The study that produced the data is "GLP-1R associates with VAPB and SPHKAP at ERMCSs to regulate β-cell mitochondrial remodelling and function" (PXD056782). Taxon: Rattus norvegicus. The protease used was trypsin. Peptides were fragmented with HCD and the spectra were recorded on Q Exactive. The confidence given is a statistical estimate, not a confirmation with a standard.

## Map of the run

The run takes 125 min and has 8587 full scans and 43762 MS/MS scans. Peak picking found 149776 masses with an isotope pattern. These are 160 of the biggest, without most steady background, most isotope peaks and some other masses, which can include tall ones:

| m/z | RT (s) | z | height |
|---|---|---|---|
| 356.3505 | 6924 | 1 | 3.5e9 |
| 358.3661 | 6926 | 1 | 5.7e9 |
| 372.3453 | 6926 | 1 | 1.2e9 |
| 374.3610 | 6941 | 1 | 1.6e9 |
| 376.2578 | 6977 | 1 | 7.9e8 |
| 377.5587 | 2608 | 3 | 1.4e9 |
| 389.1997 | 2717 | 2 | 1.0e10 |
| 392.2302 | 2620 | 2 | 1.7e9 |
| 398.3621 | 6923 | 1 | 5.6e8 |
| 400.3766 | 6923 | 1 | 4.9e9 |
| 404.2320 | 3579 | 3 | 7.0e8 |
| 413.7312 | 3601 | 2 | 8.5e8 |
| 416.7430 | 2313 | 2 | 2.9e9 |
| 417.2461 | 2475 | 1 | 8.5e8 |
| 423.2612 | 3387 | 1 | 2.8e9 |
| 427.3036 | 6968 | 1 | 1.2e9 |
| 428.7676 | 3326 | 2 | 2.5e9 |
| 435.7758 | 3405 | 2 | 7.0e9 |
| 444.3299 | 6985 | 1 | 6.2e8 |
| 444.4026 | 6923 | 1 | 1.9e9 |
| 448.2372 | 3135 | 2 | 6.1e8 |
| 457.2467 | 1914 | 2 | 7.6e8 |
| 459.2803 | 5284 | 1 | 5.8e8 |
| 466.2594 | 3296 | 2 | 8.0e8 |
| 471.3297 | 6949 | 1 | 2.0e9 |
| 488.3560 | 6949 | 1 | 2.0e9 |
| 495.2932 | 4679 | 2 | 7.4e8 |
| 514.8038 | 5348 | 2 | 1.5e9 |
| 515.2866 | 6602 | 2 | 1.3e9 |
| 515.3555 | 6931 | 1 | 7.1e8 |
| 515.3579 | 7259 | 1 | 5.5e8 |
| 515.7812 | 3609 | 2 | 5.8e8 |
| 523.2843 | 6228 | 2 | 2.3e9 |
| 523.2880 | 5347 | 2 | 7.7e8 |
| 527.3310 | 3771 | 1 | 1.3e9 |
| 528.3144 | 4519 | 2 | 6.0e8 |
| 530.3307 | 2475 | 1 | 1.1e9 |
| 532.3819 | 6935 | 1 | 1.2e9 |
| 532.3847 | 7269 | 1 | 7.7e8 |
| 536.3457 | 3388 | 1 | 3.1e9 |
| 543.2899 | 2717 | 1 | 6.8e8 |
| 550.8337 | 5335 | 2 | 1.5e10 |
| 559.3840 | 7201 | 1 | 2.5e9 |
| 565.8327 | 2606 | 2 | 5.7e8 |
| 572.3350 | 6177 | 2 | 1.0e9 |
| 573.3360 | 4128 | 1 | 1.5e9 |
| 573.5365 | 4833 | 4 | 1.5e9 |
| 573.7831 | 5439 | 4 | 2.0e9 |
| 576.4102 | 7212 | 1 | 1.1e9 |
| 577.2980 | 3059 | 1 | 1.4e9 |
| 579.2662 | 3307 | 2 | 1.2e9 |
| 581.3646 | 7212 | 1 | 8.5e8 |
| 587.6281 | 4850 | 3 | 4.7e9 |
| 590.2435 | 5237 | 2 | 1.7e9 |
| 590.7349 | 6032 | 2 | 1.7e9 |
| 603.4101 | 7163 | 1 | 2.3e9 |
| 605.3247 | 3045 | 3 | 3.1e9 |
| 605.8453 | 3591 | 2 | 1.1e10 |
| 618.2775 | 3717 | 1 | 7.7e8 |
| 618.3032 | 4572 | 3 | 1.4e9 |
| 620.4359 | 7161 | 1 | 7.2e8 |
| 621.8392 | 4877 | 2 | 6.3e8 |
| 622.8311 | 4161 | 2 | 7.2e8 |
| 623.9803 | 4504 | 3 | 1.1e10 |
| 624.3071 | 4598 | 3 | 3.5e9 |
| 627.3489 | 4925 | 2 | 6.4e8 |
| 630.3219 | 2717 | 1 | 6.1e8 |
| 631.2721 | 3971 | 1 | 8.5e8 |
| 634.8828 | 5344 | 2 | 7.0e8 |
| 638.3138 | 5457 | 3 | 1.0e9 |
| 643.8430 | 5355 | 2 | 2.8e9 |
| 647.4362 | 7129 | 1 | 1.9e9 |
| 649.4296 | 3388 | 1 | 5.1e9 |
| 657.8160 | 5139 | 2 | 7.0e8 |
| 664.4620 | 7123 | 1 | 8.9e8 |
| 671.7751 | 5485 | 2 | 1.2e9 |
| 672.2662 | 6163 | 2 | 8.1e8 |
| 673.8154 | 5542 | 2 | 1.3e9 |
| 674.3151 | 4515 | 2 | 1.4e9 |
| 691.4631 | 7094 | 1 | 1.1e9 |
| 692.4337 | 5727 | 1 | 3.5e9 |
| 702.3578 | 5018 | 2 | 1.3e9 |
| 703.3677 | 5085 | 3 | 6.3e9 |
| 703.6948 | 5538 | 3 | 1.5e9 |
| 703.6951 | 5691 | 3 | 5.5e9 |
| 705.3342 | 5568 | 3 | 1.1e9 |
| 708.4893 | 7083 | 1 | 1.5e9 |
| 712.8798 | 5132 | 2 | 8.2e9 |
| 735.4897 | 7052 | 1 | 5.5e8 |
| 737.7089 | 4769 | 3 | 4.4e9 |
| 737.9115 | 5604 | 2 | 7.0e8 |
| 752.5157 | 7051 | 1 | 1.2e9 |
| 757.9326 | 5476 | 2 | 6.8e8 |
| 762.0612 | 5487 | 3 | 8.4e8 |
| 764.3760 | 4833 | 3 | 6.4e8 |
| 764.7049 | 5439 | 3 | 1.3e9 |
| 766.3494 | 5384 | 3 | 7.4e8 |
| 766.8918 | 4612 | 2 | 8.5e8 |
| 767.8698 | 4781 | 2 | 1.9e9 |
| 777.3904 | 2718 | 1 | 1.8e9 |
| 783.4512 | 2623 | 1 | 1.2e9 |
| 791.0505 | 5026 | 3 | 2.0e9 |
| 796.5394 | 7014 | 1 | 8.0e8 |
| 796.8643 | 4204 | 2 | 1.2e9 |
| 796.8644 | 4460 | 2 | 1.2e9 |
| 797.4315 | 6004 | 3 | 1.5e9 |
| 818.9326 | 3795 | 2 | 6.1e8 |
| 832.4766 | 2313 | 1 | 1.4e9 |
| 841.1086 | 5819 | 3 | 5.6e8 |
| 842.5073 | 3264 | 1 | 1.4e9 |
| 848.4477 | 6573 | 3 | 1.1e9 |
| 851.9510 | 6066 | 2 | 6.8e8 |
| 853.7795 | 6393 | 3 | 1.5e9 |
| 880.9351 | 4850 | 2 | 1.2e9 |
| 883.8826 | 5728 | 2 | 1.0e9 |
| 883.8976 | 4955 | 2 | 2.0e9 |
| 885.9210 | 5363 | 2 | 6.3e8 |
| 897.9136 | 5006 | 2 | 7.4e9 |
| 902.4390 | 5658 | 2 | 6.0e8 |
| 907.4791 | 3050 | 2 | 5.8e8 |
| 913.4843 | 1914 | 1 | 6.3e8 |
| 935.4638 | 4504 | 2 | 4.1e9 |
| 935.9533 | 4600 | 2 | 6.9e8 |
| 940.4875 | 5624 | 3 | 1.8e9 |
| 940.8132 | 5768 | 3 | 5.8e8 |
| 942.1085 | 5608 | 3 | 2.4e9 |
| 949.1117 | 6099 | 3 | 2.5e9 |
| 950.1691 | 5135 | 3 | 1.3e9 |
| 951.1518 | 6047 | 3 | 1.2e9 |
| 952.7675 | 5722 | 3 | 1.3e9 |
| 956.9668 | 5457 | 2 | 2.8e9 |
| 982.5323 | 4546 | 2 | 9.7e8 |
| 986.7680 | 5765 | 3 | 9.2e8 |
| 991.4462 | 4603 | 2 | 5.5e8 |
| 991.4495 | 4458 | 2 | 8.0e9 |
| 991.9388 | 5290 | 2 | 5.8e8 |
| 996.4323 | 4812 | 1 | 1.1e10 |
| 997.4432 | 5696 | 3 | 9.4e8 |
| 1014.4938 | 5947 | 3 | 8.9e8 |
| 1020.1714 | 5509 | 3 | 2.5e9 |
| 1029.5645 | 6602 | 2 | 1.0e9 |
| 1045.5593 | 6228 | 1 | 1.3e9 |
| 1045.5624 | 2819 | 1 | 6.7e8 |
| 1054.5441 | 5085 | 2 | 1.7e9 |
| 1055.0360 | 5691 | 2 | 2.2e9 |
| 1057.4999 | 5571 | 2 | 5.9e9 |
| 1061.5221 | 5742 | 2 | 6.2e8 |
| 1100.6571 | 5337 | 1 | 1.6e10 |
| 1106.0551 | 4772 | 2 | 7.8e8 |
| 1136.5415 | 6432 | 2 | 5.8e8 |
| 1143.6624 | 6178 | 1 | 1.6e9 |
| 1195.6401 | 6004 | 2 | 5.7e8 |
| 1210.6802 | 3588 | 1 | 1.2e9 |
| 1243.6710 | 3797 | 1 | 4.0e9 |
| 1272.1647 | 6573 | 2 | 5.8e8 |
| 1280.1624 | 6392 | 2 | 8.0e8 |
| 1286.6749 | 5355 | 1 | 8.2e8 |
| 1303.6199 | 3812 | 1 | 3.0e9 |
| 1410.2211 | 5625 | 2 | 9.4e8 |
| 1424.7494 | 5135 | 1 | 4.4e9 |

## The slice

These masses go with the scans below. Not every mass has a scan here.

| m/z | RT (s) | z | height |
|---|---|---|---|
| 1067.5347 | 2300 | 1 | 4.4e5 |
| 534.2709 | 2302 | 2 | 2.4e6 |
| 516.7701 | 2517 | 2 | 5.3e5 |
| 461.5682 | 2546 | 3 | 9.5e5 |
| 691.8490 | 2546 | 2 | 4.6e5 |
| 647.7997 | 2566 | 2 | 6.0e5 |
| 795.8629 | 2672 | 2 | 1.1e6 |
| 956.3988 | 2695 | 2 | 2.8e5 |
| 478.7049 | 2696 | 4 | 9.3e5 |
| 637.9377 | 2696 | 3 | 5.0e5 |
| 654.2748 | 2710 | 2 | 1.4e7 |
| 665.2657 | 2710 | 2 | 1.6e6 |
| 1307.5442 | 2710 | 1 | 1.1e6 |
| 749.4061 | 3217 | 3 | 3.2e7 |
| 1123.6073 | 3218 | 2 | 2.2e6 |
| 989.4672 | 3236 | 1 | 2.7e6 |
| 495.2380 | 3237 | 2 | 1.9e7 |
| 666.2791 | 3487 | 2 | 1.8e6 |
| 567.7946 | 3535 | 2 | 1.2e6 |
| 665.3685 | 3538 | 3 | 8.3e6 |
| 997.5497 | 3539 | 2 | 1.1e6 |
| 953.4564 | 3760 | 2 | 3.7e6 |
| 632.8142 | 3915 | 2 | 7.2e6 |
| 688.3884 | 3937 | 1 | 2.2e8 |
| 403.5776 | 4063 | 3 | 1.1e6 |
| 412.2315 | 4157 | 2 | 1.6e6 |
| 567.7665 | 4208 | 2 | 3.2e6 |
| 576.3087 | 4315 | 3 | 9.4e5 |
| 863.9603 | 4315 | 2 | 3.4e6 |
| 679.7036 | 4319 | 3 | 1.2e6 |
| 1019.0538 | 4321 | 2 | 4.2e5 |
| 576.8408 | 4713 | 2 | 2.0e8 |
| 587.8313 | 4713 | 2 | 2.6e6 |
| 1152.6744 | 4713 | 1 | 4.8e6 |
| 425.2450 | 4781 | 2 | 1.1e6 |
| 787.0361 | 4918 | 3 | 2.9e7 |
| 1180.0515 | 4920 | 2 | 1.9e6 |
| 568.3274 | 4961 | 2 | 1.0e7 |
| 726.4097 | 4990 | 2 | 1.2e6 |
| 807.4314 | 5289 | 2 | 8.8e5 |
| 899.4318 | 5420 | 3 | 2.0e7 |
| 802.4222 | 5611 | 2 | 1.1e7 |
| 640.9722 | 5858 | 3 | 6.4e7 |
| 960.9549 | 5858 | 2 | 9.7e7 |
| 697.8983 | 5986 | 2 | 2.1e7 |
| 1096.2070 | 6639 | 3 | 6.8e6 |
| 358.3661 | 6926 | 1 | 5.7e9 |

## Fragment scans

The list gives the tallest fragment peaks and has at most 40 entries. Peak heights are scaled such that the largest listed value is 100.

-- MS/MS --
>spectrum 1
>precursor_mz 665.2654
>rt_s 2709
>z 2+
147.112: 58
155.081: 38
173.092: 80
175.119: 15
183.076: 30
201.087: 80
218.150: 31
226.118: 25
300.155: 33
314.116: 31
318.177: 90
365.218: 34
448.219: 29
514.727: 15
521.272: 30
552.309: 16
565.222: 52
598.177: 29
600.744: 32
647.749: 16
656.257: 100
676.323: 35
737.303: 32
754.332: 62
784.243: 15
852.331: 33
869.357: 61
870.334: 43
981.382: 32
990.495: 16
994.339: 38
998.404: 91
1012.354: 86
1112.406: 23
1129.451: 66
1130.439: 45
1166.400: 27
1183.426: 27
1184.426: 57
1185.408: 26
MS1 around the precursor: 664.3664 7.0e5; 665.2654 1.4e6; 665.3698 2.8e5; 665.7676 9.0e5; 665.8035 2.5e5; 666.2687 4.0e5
Peak annotations:
y1 +K 147.112
y3 +GN 318.177
y8 869.357
y9 +E 998.404
y10 +M 1129.451
y10++ 565.222
y11++ +A 600.744
b2 +EA 201.087
b5 +MED[+21.9819] 598.177
b7 +GE 784.243
b9 +ID 1012.354
b11 +GN 1183.426
y8-NH3 852.331
y9-NH3 981.382
y10-NH3 1112.406
b2-H2O 183.076
b3-H2O 314.116
b9-H2O 994.339
b11-NH3 1166.400
a2 173.092
precursor-H2O++ 656.257
int(GEI) 300.155
Likeliest peptide: EAMEDGEIDGNK with a sodium ion in place of a proton (+21.982 Da) (unlocalised)
Confidence in the match: 90%

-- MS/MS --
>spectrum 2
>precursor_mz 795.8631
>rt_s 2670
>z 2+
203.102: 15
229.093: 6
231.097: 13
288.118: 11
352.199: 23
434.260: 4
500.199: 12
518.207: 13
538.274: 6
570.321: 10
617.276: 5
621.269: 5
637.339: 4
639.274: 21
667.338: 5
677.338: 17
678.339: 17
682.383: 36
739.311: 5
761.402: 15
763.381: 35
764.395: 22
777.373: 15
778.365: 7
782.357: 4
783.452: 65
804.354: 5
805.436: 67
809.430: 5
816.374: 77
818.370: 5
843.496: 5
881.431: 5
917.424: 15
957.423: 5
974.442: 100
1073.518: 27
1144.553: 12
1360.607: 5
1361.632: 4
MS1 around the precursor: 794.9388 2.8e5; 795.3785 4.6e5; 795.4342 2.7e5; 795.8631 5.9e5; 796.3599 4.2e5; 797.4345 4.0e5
Peak annotations:
y7 816.374
y8 +T 917.424
y9 +G 974.442
y10 +V 1073.518
y11 +A 1144.553
b2 +TE 231.097
b5 +TDA 518.207
b6 +V 617.276
y9-NH3 957.423
b5-H2O 500.199
a2 203.102
int(NN) 229.093
int(TDA) 288.118
Likeliest peptide: TETDAVGTPQNNGMR
Confidence in the match: 90%

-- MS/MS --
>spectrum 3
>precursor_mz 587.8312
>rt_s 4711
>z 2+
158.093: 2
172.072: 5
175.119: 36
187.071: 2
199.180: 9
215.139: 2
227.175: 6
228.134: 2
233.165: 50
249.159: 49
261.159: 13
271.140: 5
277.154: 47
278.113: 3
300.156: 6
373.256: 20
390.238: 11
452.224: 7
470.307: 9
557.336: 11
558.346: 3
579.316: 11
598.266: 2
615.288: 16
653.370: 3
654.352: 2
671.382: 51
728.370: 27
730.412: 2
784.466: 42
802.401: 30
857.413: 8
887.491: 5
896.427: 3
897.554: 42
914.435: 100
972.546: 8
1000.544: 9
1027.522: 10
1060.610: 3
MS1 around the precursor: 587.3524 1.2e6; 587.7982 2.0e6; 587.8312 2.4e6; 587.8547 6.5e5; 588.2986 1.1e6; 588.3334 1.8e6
Peak annotations:
y1 +R 175.119
y3 +VV 373.256
y10 1060.610
b2 +NG 172.072
b3 +V 271.140
b8 802.401
b10 +VV 1000.544
y1-NH3 158.093
y8-NH3 887.491
a10 972.546
precursor-NH3++ 579.316
Likeliest peptide: NGVAPIIDVVR plus a sodium ion in place of a proton (+21.982 Da), site not determined
Confidence in the match: 60%
Not ruled out: TRVLSQESVR, probability 10%
More than one sequence is compatible with the scan.

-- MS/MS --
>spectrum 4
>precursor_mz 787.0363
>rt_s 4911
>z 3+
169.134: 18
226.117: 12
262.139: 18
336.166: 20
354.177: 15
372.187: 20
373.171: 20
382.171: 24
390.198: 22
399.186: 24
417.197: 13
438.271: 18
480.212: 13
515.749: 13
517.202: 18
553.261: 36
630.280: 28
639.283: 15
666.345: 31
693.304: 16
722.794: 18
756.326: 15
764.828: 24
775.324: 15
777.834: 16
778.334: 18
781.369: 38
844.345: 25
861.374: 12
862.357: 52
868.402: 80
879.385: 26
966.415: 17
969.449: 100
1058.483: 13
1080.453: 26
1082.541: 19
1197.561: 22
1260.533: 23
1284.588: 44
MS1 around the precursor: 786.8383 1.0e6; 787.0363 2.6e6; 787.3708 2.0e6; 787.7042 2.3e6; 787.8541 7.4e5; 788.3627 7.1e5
Peak annotations:
y2 +DK 262.139
y3 +Q 390.198
y4 +Y 553.261
y5 +L 666.345
y6 +D 781.369
y7 +S 868.402
y8 +T 969.449
y9 +L 1082.541
y10 +D 1197.561
y11 +S 1284.588
b8 879.385
b12++ 639.283
y3-H2O 372.187
y3-NH3 373.171
b5-H2O 517.202
b7-NH3 775.324
b8-H2O 861.374
b8-NH3 862.357
b9-NH3++ 480.212
b10-NH3 1058.483
b12-NH3 1260.533
b12-H2O++ 630.280
int(PVSD) 399.186
int(SDLT) 417.197
Likeliest peptide: QGFSDKESPVSDLTSDLYQDK
Confidence in the match: 99%

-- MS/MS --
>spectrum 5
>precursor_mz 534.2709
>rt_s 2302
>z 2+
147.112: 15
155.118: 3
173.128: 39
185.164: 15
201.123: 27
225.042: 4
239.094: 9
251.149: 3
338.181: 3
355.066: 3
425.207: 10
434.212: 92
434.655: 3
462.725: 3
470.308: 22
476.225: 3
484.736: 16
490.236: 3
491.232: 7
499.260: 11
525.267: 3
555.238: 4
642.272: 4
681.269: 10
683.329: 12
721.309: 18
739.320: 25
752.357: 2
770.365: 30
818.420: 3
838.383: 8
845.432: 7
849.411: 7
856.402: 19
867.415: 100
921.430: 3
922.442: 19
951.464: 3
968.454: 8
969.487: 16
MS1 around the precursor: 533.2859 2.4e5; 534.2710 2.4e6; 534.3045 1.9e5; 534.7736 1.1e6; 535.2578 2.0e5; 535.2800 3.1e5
Peak annotations:
y1 +K 147.112
y4 +QID[+21.9819] 525.267
y6 +GT 683.329
y7 +S 770.365
y8 +P 867.415
y8++ 434.212
y9 +T 968.454
y9++ 484.736
b2 +VT 201.123
b9 921.430
y7-H2O 752.357
y8-H2O 849.411
y8-H2O++ 425.207
y9-NH3++ 476.225
a2 173.128
Likeliest peptide: VTPSGTQIDK, carrying a sodium ion in place of a proton (+21.982 Da) at an undetermined site
Confidence in the match: 90%

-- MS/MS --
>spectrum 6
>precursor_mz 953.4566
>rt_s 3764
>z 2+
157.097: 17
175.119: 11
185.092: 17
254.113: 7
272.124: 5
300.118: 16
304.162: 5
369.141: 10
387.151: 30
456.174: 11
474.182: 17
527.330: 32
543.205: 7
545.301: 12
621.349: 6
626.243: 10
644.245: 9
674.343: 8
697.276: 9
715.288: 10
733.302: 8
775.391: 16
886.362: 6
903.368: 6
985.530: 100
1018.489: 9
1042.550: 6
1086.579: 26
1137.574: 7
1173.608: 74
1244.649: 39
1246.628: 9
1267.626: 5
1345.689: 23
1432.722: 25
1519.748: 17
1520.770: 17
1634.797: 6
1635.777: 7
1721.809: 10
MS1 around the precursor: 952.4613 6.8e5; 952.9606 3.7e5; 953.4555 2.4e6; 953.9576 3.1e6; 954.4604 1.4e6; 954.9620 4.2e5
Peak annotations:
y1 +R 175.119
y2 +E 304.162
y4 +QI 545.301
y5 +E 674.343
y6 +T 775.391
y8 +PI 985.530
y9 +T 1086.579
y10 +S 1173.608
y11 +A 1244.649
y12 +T 1345.689
y13 +S 1432.722
y14 +S 1519.748
y15 +D 1634.797
y16 +S 1721.809
b2 +SP 185.092
b3 +S 272.124
b4 +D 387.151
b5 +S 474.182
b8 +STA 733.302
b3-H2O 254.113
b4-H2O 369.141
b5-H2O 456.174
b6-H2O 543.205
b7-H2O 644.245
b8-H2O 715.288
b10-H2O 903.368
a2 157.097
int(PSD) 300.118
Likeliest peptide: SPSDSSTASTPITEQIER
Confidence in the match: 99%

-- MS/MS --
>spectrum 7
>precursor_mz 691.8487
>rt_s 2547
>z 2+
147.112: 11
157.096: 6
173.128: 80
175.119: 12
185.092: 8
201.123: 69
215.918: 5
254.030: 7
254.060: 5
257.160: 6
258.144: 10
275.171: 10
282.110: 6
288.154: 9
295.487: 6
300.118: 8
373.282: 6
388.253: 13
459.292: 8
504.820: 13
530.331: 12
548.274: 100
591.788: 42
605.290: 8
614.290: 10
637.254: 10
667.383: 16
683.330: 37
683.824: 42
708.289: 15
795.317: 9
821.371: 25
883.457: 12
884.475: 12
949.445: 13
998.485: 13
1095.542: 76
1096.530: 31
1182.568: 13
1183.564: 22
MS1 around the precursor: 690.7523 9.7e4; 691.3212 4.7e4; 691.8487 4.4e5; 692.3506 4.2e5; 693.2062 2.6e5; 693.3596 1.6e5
Peak annotations:
y1 +K 147.112
y2 +Q 275.171
y3 +L 388.253
y4 +A 459.292
y5 +A 530.331
y6 +H 667.383
y8 +SE 883.457
y9 +D 998.485
y10 +P 1095.542
y10++ 548.274
y11 +S 1182.568
y11++ 591.788
b2 +SL 201.123
b3 +S 288.154
y2-H2O 257.160
y2-NH3 258.144
a2 173.128
precursor-NH3++ 683.330
int(SP-CO) 157.096
int(SP) 185.092
int(SPD) 300.118
int(PDSEHA) 637.254
Likeliest peptide: SLSPDSEHAALQK
Confidence in the match: 99%

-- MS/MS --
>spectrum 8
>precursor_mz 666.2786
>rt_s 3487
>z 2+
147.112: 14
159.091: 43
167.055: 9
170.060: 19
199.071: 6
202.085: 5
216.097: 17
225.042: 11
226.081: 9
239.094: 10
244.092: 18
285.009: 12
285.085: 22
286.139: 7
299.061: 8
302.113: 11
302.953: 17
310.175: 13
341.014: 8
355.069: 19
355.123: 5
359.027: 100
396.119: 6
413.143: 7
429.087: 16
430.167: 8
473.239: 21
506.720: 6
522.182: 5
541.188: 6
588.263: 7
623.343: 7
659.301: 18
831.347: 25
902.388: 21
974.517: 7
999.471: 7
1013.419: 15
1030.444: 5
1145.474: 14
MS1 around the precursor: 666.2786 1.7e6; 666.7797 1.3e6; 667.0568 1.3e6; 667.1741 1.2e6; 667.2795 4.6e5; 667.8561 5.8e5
Peak annotations:
y1 +K 147.112
y2 +Y 310.175
y3 +Y 473.239
y4 +D 588.263
y5 +A 659.301
y7 +GD 831.347
y8 +A 902.388
y9 +Q 1030.444
y10 +D 1145.474
b2 +WD 302.113
b3 +Q 430.167
y9-NH3 1013.419
y9-H2O++ 506.720
b3-NH3 413.143
int(AGD) 244.092
immonium W 159.091
Likeliest peptide: WDQAGDADYYK
Confidence in the match: 99%

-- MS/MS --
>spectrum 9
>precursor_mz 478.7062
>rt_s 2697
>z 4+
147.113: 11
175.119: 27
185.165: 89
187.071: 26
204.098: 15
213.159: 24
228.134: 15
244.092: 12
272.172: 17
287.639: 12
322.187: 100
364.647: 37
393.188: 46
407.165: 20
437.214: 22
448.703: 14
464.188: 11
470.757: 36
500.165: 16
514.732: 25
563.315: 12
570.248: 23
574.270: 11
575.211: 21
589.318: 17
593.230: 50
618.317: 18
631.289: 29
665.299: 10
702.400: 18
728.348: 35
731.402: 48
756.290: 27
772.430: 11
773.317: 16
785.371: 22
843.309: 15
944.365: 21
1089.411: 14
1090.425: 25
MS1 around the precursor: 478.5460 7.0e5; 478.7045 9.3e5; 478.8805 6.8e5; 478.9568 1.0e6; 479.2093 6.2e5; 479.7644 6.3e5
Peak annotations:
y1 +R 175.119
y2 +F 322.187
y3 +D 437.214
y4 +H 574.270
y4++ 287.639
y5 +G 631.289
y6 +P 728.348
y7 +G 785.371
y7++ 393.188
y10++ +GGE 514.732
b4 407.165
b6 +AD 593.230
b7 +Y 756.290
y8-H2O++ 448.703
y11-NH3++ 570.248
b6-H2O 575.211
int(AD) 187.071
int(GGE) 244.092
Likeliest peptide: DGPHADYQGGEGPGHDFR
Confidence in the match: 99%

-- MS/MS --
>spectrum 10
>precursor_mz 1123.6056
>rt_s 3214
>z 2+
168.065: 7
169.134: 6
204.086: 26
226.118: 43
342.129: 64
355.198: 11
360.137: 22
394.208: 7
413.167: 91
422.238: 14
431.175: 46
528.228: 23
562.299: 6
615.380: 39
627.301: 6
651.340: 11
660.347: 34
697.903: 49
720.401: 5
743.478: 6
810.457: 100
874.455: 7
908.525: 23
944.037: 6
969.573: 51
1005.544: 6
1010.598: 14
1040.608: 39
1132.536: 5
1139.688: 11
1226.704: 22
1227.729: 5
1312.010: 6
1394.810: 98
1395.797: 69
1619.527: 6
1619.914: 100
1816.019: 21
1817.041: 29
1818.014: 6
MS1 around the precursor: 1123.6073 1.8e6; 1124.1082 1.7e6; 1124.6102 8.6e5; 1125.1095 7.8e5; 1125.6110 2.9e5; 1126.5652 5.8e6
Peak annotations:
y6 615.380
y7 +K 743.478
y9 +PE 969.573
y10 +A 1040.608
y11 +V 1139.688
y12 +S 1226.704
y14 +PA 1394.810
y14++ 697.903
y16 +PQ 1619.914
y16++ 810.457
y18 +PV 1816.019
y18++ 908.525
y19++ +A 944.037
b3 +[+42.0106]-SET 360.137
b4 +A 431.175
b5 +P 528.228
b6 +V 627.301
b3-H2O 342.129
b4-H2O 413.167
int(PQ) 226.118
int(PEK) 355.198
int(PQPA) 394.208
int(PVPQ) 422.238
Likeliest peptide: [+42.0106]-SETAPVPQPASVAPEKPAATKK
Confidence in the match: 99%

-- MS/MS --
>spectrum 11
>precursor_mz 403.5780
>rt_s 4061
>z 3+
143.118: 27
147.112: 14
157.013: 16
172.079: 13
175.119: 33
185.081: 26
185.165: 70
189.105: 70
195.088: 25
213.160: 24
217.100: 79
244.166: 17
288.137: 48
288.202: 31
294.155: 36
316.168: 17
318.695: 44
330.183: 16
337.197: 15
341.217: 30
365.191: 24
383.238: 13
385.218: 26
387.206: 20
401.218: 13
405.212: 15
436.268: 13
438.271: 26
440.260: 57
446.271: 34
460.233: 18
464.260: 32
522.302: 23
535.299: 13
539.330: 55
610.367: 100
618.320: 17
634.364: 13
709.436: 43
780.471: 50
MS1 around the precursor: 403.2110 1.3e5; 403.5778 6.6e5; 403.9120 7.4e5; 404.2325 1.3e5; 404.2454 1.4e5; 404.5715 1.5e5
Peak annotations:
y1 +K 147.112
y3 +HV 383.238
y4 +G 440.260
y5 +V 539.330
y6 +A 610.367
y7 +V 709.436
y8 +A 780.471
b2 +VL 213.160
b3 +C 316.168
y5-NH3 522.302
a2 185.165
int(CLA) 288.137
int(VGH) 294.155
int(LCL) 330.183
int(AVAV) 341.217
int(AVGH) 365.191
int(CLAV) 387.206
int(LCLA) 401.218
Likeliest peptide: VLCLAVAVGHVK
Confidence in the match: 99%

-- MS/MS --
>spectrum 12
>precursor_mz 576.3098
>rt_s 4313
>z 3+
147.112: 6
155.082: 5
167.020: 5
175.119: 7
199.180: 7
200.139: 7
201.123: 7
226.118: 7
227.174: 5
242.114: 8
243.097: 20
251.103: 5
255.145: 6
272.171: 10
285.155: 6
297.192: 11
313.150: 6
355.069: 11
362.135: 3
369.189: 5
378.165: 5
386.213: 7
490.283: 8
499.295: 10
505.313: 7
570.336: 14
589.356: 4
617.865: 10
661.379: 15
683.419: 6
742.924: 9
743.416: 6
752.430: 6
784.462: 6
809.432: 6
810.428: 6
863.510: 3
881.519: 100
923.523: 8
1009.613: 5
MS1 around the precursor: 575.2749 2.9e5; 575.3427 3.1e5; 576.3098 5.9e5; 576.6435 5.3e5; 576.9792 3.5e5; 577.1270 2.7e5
Peak annotations:
y1 +R 175.119
y2 +P 272.171
y3 +N 386.213
y4 +L 499.295
y5 +A 570.336
y6 +L 683.419
y7 +T 784.462
y8 +P 881.519
y9 +K 1009.613
y9++ 505.313
y11++ +PA 589.356
y12++ +G 617.865
y13++ +S 661.379
y14++ +Y 742.924
b2 +[+42.0106]-AE 243.097
y2-NH3 255.145
y3-NH3 369.189
y8-H2O 863.510
a3 378.165
int(GP) 155.082
int(AK) 200.139
int(GPA) 226.118
int(SGP) 242.114
int(YS) 251.103
int(PAK) 297.192
int(SGPA) 313.150
Likeliest peptide: [+42.0106]-AEYSGPAKPTLALNPR
Confidence in the match: 99%

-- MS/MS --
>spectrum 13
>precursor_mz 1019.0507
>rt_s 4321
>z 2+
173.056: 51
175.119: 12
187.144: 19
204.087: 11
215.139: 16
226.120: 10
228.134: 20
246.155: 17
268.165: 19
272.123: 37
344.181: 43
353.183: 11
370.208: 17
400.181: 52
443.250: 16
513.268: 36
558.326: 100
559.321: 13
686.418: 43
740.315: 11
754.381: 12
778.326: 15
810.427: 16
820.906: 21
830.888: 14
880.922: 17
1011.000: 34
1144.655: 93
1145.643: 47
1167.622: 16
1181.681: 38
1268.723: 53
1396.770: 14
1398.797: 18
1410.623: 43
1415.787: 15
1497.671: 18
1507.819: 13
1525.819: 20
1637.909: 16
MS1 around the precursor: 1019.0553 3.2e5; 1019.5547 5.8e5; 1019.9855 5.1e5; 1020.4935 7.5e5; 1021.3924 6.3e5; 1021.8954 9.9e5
Peak annotations:
y6 558.326
y7 +K 686.418
y12 1181.681
y13 +S 1268.723
y14 +Q 1396.770
y16 +LQ 1637.909
b1 +[+43.0058]-E 173.056
b2 +V 272.123
b3 +Q 400.181
b4 +L 513.268
y15-NH3 1507.819
int(PGA) 226.120
int(VQ) 228.134
int(QLQ) 370.208
Likeliest peptide: [+43.0058]-EVQLQQSGPELVKPGASVK
Confidence in the match: 90%

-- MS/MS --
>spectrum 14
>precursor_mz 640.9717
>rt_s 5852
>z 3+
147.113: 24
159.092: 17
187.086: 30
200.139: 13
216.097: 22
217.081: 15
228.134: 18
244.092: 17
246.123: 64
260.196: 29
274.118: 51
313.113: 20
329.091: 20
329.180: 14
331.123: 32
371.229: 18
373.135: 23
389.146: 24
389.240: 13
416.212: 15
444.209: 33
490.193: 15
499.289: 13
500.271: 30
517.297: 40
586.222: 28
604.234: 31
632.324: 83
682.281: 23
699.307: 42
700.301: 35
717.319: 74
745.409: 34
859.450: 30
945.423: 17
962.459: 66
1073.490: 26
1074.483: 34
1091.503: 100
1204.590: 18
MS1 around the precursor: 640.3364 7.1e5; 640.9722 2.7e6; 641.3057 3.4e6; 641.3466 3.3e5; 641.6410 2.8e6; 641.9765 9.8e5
Peak annotations:
y1 +K 147.113
y2 +L 260.196
y3 +E 389.240
y4 +Q 517.297
y5 +D 632.324
y6 +L 745.409
y7 +N 859.450
y8 +C 962.459
y9 +E 1091.503
y10 +I 1204.590
b2 +SW 274.118
b3 +D 389.146
b4 +T 490.193
b5 +N 604.234
b6 +L 717.319
y3-H2O 371.229
y4-H2O 499.289
y4-NH3 500.271
y9-H2O 1073.490
y9-NH3 1074.483
b5-H2O 586.222
b6-H2O 699.307
a2 246.123
int(NL-CO) 200.139
int(TN) 216.097
int(DT) 217.081
int(NL) 228.134
int(DQ) 244.092
int(DTN-H2O) 313.113
int(TNL) 329.180
int(DTN) 331.123
int(DQE) 373.135
int(DTNL) 444.209
immonium W 159.092
Likeliest peptide: SWDTNLIECNLDQELK
Confidence in the match: 99%

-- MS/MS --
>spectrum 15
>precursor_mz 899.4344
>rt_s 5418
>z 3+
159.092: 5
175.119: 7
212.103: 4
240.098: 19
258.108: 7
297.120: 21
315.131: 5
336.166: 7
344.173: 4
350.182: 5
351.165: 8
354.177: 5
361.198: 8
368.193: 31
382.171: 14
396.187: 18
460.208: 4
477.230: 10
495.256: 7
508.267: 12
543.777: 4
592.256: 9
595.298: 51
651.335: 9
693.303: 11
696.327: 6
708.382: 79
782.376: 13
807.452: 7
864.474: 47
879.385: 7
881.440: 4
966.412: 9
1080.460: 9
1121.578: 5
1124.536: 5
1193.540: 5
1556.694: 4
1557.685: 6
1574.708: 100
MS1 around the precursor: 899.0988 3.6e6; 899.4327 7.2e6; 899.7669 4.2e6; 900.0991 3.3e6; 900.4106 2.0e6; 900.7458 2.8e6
Peak annotations: no ion series assigned
Likeliest peptide: no confident match

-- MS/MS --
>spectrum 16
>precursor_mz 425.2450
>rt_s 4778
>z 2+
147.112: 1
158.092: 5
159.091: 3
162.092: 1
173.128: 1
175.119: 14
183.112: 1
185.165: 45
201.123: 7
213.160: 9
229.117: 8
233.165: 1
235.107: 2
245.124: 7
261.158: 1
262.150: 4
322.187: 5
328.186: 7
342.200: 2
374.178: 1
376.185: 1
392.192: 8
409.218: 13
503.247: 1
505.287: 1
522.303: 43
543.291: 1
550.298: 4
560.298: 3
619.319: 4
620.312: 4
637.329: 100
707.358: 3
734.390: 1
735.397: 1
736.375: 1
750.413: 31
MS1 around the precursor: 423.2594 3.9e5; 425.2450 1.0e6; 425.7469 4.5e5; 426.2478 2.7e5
Peak annotations:
y1 +R 175.119
y2 +S 262.150
y3 +F 409.218
y4 +L 522.303
y5 +D 637.329
y6 +L 750.413
b2 +VL 213.160
b3 +D 328.186
y1-NH3 158.092
y2-NH3 245.124
y3-NH3 392.192
y5-H2O 619.319
a2 185.165
int(LD-CO) 201.123
int(LD) 229.117
int(LF-CO) 233.165
int(FS) 235.107
int(LF) 261.158
int(LDL) 342.200
int(DLF) 376.185
Likeliest peptide: VLDLFSR
Confidence in the match: 99%

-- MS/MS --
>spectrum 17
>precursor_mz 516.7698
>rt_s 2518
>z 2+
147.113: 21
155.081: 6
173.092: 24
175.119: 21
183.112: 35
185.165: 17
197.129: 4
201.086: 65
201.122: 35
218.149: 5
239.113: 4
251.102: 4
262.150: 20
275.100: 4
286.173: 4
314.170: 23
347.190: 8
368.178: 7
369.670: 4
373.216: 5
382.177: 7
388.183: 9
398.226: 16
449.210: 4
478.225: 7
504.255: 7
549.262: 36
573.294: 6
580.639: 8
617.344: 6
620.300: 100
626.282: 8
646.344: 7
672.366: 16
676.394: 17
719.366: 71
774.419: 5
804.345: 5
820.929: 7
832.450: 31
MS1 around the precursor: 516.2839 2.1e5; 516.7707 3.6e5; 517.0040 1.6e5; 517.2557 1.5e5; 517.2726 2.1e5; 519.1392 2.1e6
Peak annotations:
y1 +R 175.119
y2 +S 262.150
y4 +SE 478.225
y5 +A 549.262
y6 +A 620.300
y7 +V 719.366
y8 +I 832.450
b2 +AE 201.086
b3 +I 314.170
a2 173.092
a3 286.173
Likeliest peptide: AEIVAASESR
Confidence in the match: 99%

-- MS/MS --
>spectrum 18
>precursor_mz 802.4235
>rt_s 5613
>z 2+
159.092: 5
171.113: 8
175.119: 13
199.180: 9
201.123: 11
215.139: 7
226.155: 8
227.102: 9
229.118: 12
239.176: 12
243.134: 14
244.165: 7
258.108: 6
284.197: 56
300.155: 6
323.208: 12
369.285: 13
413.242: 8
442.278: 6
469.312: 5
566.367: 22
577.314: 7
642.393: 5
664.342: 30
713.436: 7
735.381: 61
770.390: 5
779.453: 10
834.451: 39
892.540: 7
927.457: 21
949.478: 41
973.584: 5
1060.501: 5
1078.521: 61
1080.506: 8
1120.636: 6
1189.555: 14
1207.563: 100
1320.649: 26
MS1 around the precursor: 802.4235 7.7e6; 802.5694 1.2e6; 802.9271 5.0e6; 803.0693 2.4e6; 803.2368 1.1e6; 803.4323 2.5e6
Peak annotations:
y1 +R 175.119
y5 577.314
y6 +S 664.342
y7 +A 735.381
y8 +V 834.451
y9 +D 949.478
y10 +E 1078.521
y11 +E 1207.563
y12 +I 1320.649
b2 +LG 171.113
b3 +L 284.197
b7 770.390
y10-H2O 1060.501
y11-H2O 1189.555
int(IE-CO) 215.139
int(IE) 243.134
int(GLIE) 413.242
Likeliest peptide: LGLIEEDVASSCVLR
Confidence in the match: 99%

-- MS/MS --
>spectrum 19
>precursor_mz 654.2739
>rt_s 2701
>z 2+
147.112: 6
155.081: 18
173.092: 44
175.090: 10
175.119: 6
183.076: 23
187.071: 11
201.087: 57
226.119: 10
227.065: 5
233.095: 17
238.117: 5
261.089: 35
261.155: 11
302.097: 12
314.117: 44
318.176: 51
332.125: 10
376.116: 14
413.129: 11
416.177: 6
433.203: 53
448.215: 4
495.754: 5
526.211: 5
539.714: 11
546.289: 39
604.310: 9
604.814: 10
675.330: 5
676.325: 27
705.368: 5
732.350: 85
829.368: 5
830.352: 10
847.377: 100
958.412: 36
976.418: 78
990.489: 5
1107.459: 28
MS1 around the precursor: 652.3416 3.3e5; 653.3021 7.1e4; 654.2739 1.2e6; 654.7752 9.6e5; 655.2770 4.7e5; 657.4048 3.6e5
Compared with scan 1, this peptide measures about 21.98 Da lighter. Shared peaks include scan 1's b2, y1 and y3. Shifted by that mass: scan 1's y8 to 847.377, y9 to 976.418, y10 to 1107.459.
Peak annotations:
y1 +K 147.112
y2 +N 261.155
y3 +G 318.176
y4 +D 433.203
y5 +I 546.289
y6 +E 675.330
y7 +G 732.350
y8 +D 847.377
y9 +E 976.418
y10 +M 1107.459
b2 +EA 201.087
b3 +M 332.125
y4-NH3 416.177
y8-H2O 829.368
y8-NH3 830.352
y9-H2O 958.412
b2-H2O 183.076
b3-H2O 314.117
a2 173.092
int(GE) 187.071
int(ME-CO) 233.095
int(ME) 261.089
int(EDG) 302.097
int(MED) 376.116
Likeliest peptide: EAMEDGEIDGNK
Confidence in the match: 99%

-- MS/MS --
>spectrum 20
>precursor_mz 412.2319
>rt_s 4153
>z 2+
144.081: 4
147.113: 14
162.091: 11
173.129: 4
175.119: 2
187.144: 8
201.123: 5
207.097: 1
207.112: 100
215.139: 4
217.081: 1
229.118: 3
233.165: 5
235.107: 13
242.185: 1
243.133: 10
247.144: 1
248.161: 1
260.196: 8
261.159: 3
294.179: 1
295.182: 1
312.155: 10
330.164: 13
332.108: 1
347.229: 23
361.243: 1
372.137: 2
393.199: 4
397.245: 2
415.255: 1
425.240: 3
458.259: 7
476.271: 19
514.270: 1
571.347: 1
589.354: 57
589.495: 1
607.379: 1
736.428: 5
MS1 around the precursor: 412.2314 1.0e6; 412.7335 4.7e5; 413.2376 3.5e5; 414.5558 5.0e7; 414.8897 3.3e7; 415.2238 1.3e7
Peak annotations:
y1 +K 147.113
y2 +L 260.196
y3 +S 347.229
y4 +E 476.271
y5 +L 589.354
y5++ 295.182
y6 +F 736.428
b2 +SF 235.107
y2-H2O 242.185
y4-H2O 458.259
y5-H2O 571.347
a2 207.112
int(SL-CO) 173.129
int(SL) 201.123
int(LE-CO) 215.139
int(ES) 217.081
int(FL-CO) 233.165
int(LE) 243.133
int(FL) 261.159
int(LES-H2O) 312.155
int(LES) 330.164
Likeliest peptide: SFLESLK
Confidence in the match: 99%

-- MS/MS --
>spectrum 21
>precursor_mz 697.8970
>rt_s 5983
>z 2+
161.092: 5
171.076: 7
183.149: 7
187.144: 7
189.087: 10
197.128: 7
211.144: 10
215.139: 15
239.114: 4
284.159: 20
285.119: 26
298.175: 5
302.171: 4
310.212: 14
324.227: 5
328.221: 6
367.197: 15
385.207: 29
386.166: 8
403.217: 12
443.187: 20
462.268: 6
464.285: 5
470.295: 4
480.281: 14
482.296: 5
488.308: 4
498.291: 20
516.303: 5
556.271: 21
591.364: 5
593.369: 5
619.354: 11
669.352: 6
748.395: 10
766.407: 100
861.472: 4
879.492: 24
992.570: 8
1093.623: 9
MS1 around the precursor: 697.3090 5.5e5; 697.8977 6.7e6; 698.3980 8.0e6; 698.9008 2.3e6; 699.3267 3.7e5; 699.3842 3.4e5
Peak annotations:
y2 +HE 285.119
y3 +T 386.166
y4 +G 443.187
y5 +L 556.271
y6 +L 669.352
y7 +P 766.407
y8 +I 879.492
y9 +L 992.570
y10 +T 1093.623
b2 +ST 189.087
b3 +L 302.171
b4 +T 403.217
b5 +L 516.303
y7-H2O 748.395
y8-H2O 861.472
b2-H2O 171.076
b3-H2O 284.159
b4-H2O 385.207
b5-H2O 498.291
a2 161.092
a5 488.308
int(IP-CO) 183.149
int(TL-CO) 187.144
int(TL-H2O) 197.128
int(IP) 211.144
int(TL) 215.139
int(TH) 239.114
int(LTL-H2O) 310.212
int(LIP) 324.227
int(LTL) 328.221
int(PLLGT) 482.296
int(PLLGTH) 619.354
Likeliest peptide: STLTLIPLLGTHE
Confidence in the match: 99%

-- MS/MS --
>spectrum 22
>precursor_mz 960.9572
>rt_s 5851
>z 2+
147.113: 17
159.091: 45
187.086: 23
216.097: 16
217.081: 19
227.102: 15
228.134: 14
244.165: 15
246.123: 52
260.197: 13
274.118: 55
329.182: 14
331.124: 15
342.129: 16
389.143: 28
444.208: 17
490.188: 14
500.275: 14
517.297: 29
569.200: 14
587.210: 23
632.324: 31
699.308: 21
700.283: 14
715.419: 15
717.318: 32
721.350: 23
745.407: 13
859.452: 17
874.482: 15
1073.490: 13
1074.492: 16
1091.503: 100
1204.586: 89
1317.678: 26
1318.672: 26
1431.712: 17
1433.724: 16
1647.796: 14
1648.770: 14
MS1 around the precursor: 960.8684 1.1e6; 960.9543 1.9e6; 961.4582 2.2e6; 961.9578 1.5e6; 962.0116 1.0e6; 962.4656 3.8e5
Same neutral mass as scan 14, at another charge and at about the same time. Recurring here: that scan's y1, y2, y4, y5, y6, y7, y9 and y10.
Peak annotations:
y1 +K 147.113
y2 +L 260.197
y4 +QE 517.297
y5 +D 632.324
y6 +L 745.407
y7 +N 859.452
y9 +EC 1091.503
y10 +I 1204.586
y11 +L 1317.678
y12 +N 1431.712
y14 +DT 1647.796
b2 +SW 274.118
b3 +D 389.143
b4 +T 490.188
b6 +NL 717.318
y4-NH3 500.275
y9-H2O 1073.490
b5-NH3 587.210
b6-H2O 699.308
a2 246.123
int(TN) 216.097
int(DT) 217.081
int(NL) 228.134
int(TNL) 329.182
int(DTN) 331.124
int(DTNL) 444.208
immonium W 159.091
y9-H2O iso1 1074.492
y11 iso1 1318.672
Likeliest peptide: SWDTNLIECNLDQELK
Confidence in the match: 99%

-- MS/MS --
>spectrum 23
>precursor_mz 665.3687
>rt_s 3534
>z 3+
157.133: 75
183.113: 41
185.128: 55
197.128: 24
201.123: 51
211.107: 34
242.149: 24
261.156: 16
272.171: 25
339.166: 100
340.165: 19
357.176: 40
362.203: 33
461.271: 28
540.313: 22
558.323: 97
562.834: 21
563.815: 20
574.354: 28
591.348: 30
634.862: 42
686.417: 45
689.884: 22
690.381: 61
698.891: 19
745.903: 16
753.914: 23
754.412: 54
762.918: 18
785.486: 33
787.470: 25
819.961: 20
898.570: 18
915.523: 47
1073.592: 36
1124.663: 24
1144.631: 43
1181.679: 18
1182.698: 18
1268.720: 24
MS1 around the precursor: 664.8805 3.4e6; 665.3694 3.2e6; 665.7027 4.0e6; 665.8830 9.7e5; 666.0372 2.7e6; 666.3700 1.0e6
Relative to scan 13, the neutral mass is about 43.00 Da lighter. Recurring here: that scan's y6, y7, y12 and y13. Moved by the same mass: scan 13's b3 to 357.176.
Peak annotations:
y5 461.271
y6 +P 558.323
y7 +K 686.417
y8 +V 785.486
y9 +L 898.570
y11 +PE 1124.663
y11++ 562.834
y12 +G 1181.679
y12++ 591.348
y13 +S 1268.720
y13++ 634.862
y14++ +Q 698.891
y15++ +Q 762.918
b3 +EVQ 357.176
y6-H2O 540.313
y14-H2O++ 689.884
y14-NH3++ 690.381
y15-H2O++ 753.914
y15-NH3++ 754.412
b2-H2O 211.107
b3-H2O 339.166
a2 201.123
int(QL) 242.149
Likeliest peptide: EVQLQQSGPELVKPGASVK
Confidence in the match: 99%
Likely interfering peptide: AIAGTGANVIVTGGK, charge 2, m/z 664.88; its peaks: b2 185.128, y3 261.156, y4 362.203, y6 574.354, y8 787.470, y10 915.523, y12 1073.592, y13 1144.631

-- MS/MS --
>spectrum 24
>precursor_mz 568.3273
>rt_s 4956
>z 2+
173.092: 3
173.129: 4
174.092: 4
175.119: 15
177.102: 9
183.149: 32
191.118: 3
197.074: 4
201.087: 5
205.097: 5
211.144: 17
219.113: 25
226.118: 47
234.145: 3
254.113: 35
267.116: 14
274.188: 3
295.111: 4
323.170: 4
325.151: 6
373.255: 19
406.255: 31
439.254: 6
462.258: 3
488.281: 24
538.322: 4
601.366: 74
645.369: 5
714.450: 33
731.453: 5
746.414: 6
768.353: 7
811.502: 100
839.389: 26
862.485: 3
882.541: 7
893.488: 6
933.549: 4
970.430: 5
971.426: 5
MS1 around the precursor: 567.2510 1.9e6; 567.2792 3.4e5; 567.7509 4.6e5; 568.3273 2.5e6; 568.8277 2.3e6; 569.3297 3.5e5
Peak annotations:
y1 +R 175.119
y2 +V 274.188
y3 +V 373.255
y4 +D 488.281
y5 +I 601.366
y6 +I 714.450
y7 +P 811.502
y7++ 406.255
y8 +A 882.541
b3 +N[-17.0265]GV 254.113
b4 +A 325.151
a3 226.118
int(PI-CO) 183.149
int(PI) 211.144
int(PIID) 439.254
int(PIIDV) 538.322
Likeliest peptide: N[-17.0265]GVAPIIDVVR
Confidence in the match: 70%

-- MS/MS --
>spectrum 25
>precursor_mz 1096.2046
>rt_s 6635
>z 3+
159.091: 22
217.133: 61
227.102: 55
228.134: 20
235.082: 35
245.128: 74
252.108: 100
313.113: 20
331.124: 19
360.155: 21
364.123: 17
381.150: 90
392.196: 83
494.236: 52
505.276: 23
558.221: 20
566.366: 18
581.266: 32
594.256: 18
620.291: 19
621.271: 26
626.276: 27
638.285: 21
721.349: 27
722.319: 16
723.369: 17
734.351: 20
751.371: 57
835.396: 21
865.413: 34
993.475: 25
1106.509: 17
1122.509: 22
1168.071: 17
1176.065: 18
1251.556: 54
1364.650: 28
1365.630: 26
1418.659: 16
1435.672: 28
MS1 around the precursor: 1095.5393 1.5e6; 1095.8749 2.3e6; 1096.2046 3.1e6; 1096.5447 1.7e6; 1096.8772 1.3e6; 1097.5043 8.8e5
Peak annotations:
b2 +NH 252.108
b3 +E 381.150
b4 +L 494.236
b5 +S 581.266
b6 +G 638.285
b7 +L 751.371
b8 +N 865.413
b9 +Q 993.475
b10 +E 1122.509
b11 +E 1251.556
b11++ 626.276
b12 +L 1364.650
b13 +A 1435.672
b2-NH3 235.082
b3-NH3 364.123
b7-NH3 734.351
b13-NH3 1418.659
int(PF-CO) 217.133
int(PE) 227.102
int(LN) 228.134
int(PF) 245.128
int(QSD-H2O) 313.113
int(QSD) 331.124
int(DPF) 360.155
int(PFF) 392.196
int(PFFL) 505.276
Likeliest peptide: NHELSGLNQEELACLLVQSDPFFLPEICK
Confidence in the match: 90%

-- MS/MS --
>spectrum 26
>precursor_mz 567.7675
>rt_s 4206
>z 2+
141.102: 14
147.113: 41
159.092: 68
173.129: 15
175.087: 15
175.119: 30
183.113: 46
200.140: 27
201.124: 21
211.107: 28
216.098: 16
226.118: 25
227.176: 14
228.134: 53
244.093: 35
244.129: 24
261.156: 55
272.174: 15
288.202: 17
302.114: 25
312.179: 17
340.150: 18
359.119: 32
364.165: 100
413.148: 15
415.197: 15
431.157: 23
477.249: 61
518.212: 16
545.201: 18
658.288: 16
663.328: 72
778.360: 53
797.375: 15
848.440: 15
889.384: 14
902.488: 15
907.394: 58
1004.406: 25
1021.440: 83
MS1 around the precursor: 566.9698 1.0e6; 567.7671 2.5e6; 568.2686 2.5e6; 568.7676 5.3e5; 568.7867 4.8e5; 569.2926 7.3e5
Peak annotations:
y1 +K 147.113
y2 +N 261.156
y3 +C 364.165
y4 +L 477.249
y5 +W 663.328
y6 +D 778.360
y7 +E 907.394
y8 +N 1021.440
b2 +IN 228.134
b5 +EDW 658.288
y2-NH3 244.129
y7-H2O 889.384
y8-NH3 1004.406
b2-NH3 211.107
b3-NH3 340.150
a2 200.140
int(NE-CO) 216.098
int(NE) 244.093
int(DW) 302.114
int(NED) 359.119
int(EDW-H2O) 413.148
int(DWL) 415.197
int(EDW) 431.157
int(NEDW) 545.201
immonium W 159.092
Likeliest peptide: INEDWLCNK
Confidence in the match: 99%

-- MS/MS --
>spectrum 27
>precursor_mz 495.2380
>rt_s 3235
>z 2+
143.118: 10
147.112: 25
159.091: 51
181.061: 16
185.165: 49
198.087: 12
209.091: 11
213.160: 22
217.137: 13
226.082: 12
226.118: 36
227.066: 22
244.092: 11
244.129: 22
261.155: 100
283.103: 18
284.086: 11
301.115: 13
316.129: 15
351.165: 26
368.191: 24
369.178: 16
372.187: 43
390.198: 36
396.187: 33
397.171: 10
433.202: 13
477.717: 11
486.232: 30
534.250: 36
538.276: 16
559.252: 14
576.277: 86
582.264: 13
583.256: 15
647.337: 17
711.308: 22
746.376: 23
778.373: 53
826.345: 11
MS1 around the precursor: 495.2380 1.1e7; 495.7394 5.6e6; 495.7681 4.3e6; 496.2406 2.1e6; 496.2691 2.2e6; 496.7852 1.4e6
Peak annotations:
y1 +K 147.112
y2 +N 261.155
y3 +E 390.198
y4 +W 576.277
y6 +GL 746.376
b2 +QD 244.092
b3 +G 301.115
y2-NH3 244.129
y3-H2O 372.187
y4-NH3 559.252
b2-H2O 226.082
b2-NH3 227.066
b3-H2O 283.103
b3-NH3 284.086
b4-H2O 396.187
b4-NH3 397.171
b5-H2O 582.264
b5-NH3 583.256
b6-H2O 711.308
precursor-H2O++ 486.232
int(WE) 316.129
immonium W 159.091
Likeliest peptide: QDGLWENK
Confidence in the match: 99%

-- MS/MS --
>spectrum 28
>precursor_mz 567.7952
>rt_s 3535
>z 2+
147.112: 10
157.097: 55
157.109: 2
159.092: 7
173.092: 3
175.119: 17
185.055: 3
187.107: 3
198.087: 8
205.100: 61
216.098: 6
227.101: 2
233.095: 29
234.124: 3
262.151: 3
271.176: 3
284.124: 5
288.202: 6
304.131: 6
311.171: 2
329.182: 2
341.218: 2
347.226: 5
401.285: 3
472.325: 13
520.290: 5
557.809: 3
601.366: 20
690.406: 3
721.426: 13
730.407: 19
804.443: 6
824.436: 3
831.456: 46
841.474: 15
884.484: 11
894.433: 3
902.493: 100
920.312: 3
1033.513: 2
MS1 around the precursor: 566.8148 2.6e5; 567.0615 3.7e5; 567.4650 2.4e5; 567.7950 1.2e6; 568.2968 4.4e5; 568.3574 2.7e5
Peak annotations:
y1 +R 175.119
y2 +I 288.202
y3 +I 401.285
y4 +A 472.325
y5 +E 601.366
y6 +E 730.407
y7 +T 831.456
y8 +A 902.493
b2 +TM 233.095
b3 +A 304.131
y1-H2O 157.109
y2-NH3 271.176
y8-H2O 884.484
a2 205.100
int(AT) 173.092
Likeliest peptide: TMATEEAIIR
Confidence in the match: 99%

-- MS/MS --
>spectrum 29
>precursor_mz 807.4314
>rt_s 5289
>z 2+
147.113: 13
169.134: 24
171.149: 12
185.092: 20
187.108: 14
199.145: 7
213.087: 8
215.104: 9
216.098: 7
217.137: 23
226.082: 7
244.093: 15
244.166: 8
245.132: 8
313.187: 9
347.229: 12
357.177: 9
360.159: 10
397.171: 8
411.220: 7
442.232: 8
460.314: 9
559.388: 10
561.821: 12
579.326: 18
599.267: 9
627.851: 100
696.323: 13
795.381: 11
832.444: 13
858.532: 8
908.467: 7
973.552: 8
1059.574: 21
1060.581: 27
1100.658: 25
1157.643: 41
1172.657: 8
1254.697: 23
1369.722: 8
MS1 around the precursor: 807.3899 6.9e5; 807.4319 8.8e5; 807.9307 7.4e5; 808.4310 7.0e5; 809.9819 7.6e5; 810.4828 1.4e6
Peak annotations:
y1 +K 147.113
y3 +SI 347.229
y4 +L 460.314
y5 +V 559.388
y8 +EAV 858.532
y9 +D 973.552
y10 +S 1060.581
y11 +P 1157.643
y11++ 579.326
y12 +P 1254.697
y12++ 627.851
y13 +D 1369.722
b2 +LM 245.132
b3 +D 360.159
a2 217.137
int(VV-CO) 171.149
int(PS) 185.092
int(VV) 199.145
int(DP) 213.087
int(DPPS) 397.171
int(PSDEAV) 599.267
Likeliest peptide: LMDPPSDEAVVLSIK
Confidence in the match: 90%

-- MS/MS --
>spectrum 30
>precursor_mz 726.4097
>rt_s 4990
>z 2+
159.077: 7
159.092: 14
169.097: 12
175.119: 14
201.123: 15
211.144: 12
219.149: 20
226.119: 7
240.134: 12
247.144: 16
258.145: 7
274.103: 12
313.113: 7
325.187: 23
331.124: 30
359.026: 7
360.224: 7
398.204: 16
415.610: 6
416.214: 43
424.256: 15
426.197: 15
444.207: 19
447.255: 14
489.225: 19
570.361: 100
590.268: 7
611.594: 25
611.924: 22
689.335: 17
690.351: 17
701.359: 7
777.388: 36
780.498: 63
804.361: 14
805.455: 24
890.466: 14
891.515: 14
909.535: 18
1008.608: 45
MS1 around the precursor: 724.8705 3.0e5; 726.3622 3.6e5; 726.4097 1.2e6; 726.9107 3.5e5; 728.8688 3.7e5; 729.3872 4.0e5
Peak annotations:
y3 +NVK 360.224
y5 +PL 570.361
y7 +PI 780.498
y8 +E 909.535
y9 +V 1008.608
b2 +TG 159.077
b3 +D 274.103
b4 +G 331.124
b5 +I 444.207
b4-H2O 313.113
b5-H2O 426.197
a5 416.214
int(PI) 211.144
int(PLN) 325.187
int(PLNV) 424.256
Likeliest peptide: TGDGIVEPIPLNVK
Confidence in the match: 99%

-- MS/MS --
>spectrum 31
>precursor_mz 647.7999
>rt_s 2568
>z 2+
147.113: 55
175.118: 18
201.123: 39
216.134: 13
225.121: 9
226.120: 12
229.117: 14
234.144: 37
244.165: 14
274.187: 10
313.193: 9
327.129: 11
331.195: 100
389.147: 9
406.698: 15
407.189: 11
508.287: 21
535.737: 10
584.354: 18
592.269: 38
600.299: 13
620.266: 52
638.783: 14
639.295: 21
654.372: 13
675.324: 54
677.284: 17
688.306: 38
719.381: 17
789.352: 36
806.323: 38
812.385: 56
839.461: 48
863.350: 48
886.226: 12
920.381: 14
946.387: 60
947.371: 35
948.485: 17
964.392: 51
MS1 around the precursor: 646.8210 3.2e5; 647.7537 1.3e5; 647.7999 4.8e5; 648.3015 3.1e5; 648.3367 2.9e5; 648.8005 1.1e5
Peak annotations:
y1 +K 147.113
y2 +S 234.144
y3 +P 331.195
y7 675.324
y8 +H 812.385
y8++ 406.698
y10++ +EE 535.737
y11++ +L 592.269
b2 +[-17.0265]-QL 225.121
b5 +EEH 620.266
b6 +G 677.284
b7 +E 806.323
b8 +G 863.350
b9 +T 964.392
y2-H2O 216.134
y6-H2O 600.299
b9-H2O 946.387
b9-NH3 947.371
precursor-H2O++ 638.783
Likeliest peptide: [-17.0265]-QLEEHGEGTPSK
Confidence in the match: 99%

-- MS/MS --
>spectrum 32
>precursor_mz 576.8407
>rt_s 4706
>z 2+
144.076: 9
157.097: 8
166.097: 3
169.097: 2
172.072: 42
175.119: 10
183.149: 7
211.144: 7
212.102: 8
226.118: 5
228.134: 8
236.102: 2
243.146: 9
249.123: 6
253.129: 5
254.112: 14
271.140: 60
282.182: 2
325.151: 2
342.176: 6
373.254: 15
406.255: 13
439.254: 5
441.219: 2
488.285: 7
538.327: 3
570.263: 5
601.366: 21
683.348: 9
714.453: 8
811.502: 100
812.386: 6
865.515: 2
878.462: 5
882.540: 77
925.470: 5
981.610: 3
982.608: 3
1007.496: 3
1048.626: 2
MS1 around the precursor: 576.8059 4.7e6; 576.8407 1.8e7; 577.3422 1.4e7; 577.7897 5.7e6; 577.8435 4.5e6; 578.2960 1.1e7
Peak annotations:
y1 +R 175.119
y3 +VV 373.254
y4 +D 488.285
y5 +I 601.366
y6 +I 714.453
y7 +P 811.502
y7++ 406.255
y8 +A 882.540
y9 +V 981.610
b2 +NG 172.072
b3 +V 271.140
b4 +A 342.176
y8-NH3 865.515
b3-H2O 253.129
b3-NH3 254.112
b4-NH3 325.151
a2 144.076
a3 243.146
int(GV) 157.097
int(AP) 169.097
int(PI-CO) 183.149
int(PI) 211.144
int(GVA) 228.134
int(API) 282.182
int(PIID) 439.254
y9 iso1 982.608
Likeliest peptide: NGVAPIIDVVR
Confidence in the match: 99%

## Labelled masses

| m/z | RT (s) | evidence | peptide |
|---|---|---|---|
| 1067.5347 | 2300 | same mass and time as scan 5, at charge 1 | VTPSGTQIDK and a sodium ion in place of a proton (+21.982 Da), position not fixed by the fragments |
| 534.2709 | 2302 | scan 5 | VTPSGTQIDK, carrying a sodium ion in place of a proton (+21.982 Da) at an undetermined site |
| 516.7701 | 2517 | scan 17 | AEIVAASESR |
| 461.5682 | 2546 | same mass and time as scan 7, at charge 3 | SLSPDSEHAALQK |
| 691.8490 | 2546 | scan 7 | SLSPDSEHAALQK |
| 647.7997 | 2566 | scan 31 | [-17.0265]-QLEEHGEGTPSK |
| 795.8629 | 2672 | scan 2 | TETDAVGTPQNNGMR |
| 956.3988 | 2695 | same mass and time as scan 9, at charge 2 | DGPHADYQGGEGPGHDFR |
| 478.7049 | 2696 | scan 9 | DGPHADYQGGEGPGHDFR |
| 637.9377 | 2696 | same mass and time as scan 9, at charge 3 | DGPHADYQGGEGPGHDFR |
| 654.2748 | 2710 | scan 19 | EAMEDGEIDGNK |
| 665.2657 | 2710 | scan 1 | EAMEDGEIDGNK and a sodium ion in place of a proton (+21.982 Da), position not fixed by the fragments |
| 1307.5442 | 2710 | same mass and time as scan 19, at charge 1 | EAMEDGEIDGNK |
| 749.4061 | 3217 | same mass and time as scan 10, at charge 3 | [+42.0106]-SETAPVPQPASVAPEKPAATKK |
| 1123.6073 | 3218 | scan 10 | [+42.0106]-SETAPVPQPASVAPEKPAATKK |
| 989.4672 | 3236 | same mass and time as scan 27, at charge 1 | QDGLWENK |
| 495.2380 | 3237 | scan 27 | QDGLWENK |
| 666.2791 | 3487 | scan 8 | WDQAGDADYYK |
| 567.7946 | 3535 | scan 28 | TMATEEAIIR |
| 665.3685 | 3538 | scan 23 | EVQLQQSGPELVKPGASVK |
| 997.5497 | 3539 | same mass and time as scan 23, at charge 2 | EVQLQQSGPELVKPGASVK |
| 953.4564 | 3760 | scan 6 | SPSDSSTASTPITEQIER |
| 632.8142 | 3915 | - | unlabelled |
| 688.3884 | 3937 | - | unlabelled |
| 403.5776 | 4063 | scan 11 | VLCLAVAVGHVK |
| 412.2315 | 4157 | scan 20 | SFLESLK |
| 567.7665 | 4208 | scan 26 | INEDWLCNK |
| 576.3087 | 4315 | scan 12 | [+42.0106]-AEYSGPAKPTLALNPR |
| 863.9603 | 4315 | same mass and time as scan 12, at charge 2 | [+42.0106]-AEYSGPAKPTLALNPR |
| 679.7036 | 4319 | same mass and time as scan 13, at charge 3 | [+43.0058]-EVQLQQSGPELVKPGASVK |
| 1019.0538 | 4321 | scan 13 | [+43.0058]-EVQLQQSGPELVKPGASVK |
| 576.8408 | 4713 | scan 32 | NGVAPIIDVVR |
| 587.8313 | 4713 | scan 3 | NGVAPIIDVVR, carrying a sodium ion in place of a proton (+21.982 Da) at an undetermined site (uncertain) |
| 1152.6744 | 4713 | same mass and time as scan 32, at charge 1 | NGVAPIIDVVR |
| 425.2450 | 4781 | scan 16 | VLDLFSR |
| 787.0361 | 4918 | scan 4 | QGFSDKESPVSDLTSDLYQDK |
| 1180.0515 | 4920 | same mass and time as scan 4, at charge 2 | QGFSDKESPVSDLTSDLYQDK |
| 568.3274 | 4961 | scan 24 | N[-17.0265]GVAPIIDVVR (uncertain) |
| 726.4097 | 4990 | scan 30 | TGDGIVEPIPLNVK |
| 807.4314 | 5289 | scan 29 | LMDPPSDEAVVLSIK |
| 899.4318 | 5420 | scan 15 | unlabelled |
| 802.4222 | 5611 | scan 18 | LGLIEEDVASSCVLR |
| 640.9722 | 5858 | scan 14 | SWDTNLIECNLDQELK |
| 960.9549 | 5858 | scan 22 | SWDTNLIECNLDQELK |
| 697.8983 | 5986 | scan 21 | STLTLIPLLGTHE |
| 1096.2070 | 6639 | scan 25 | NHELSGLNQEELACLLVQSDPFFLPEICK |
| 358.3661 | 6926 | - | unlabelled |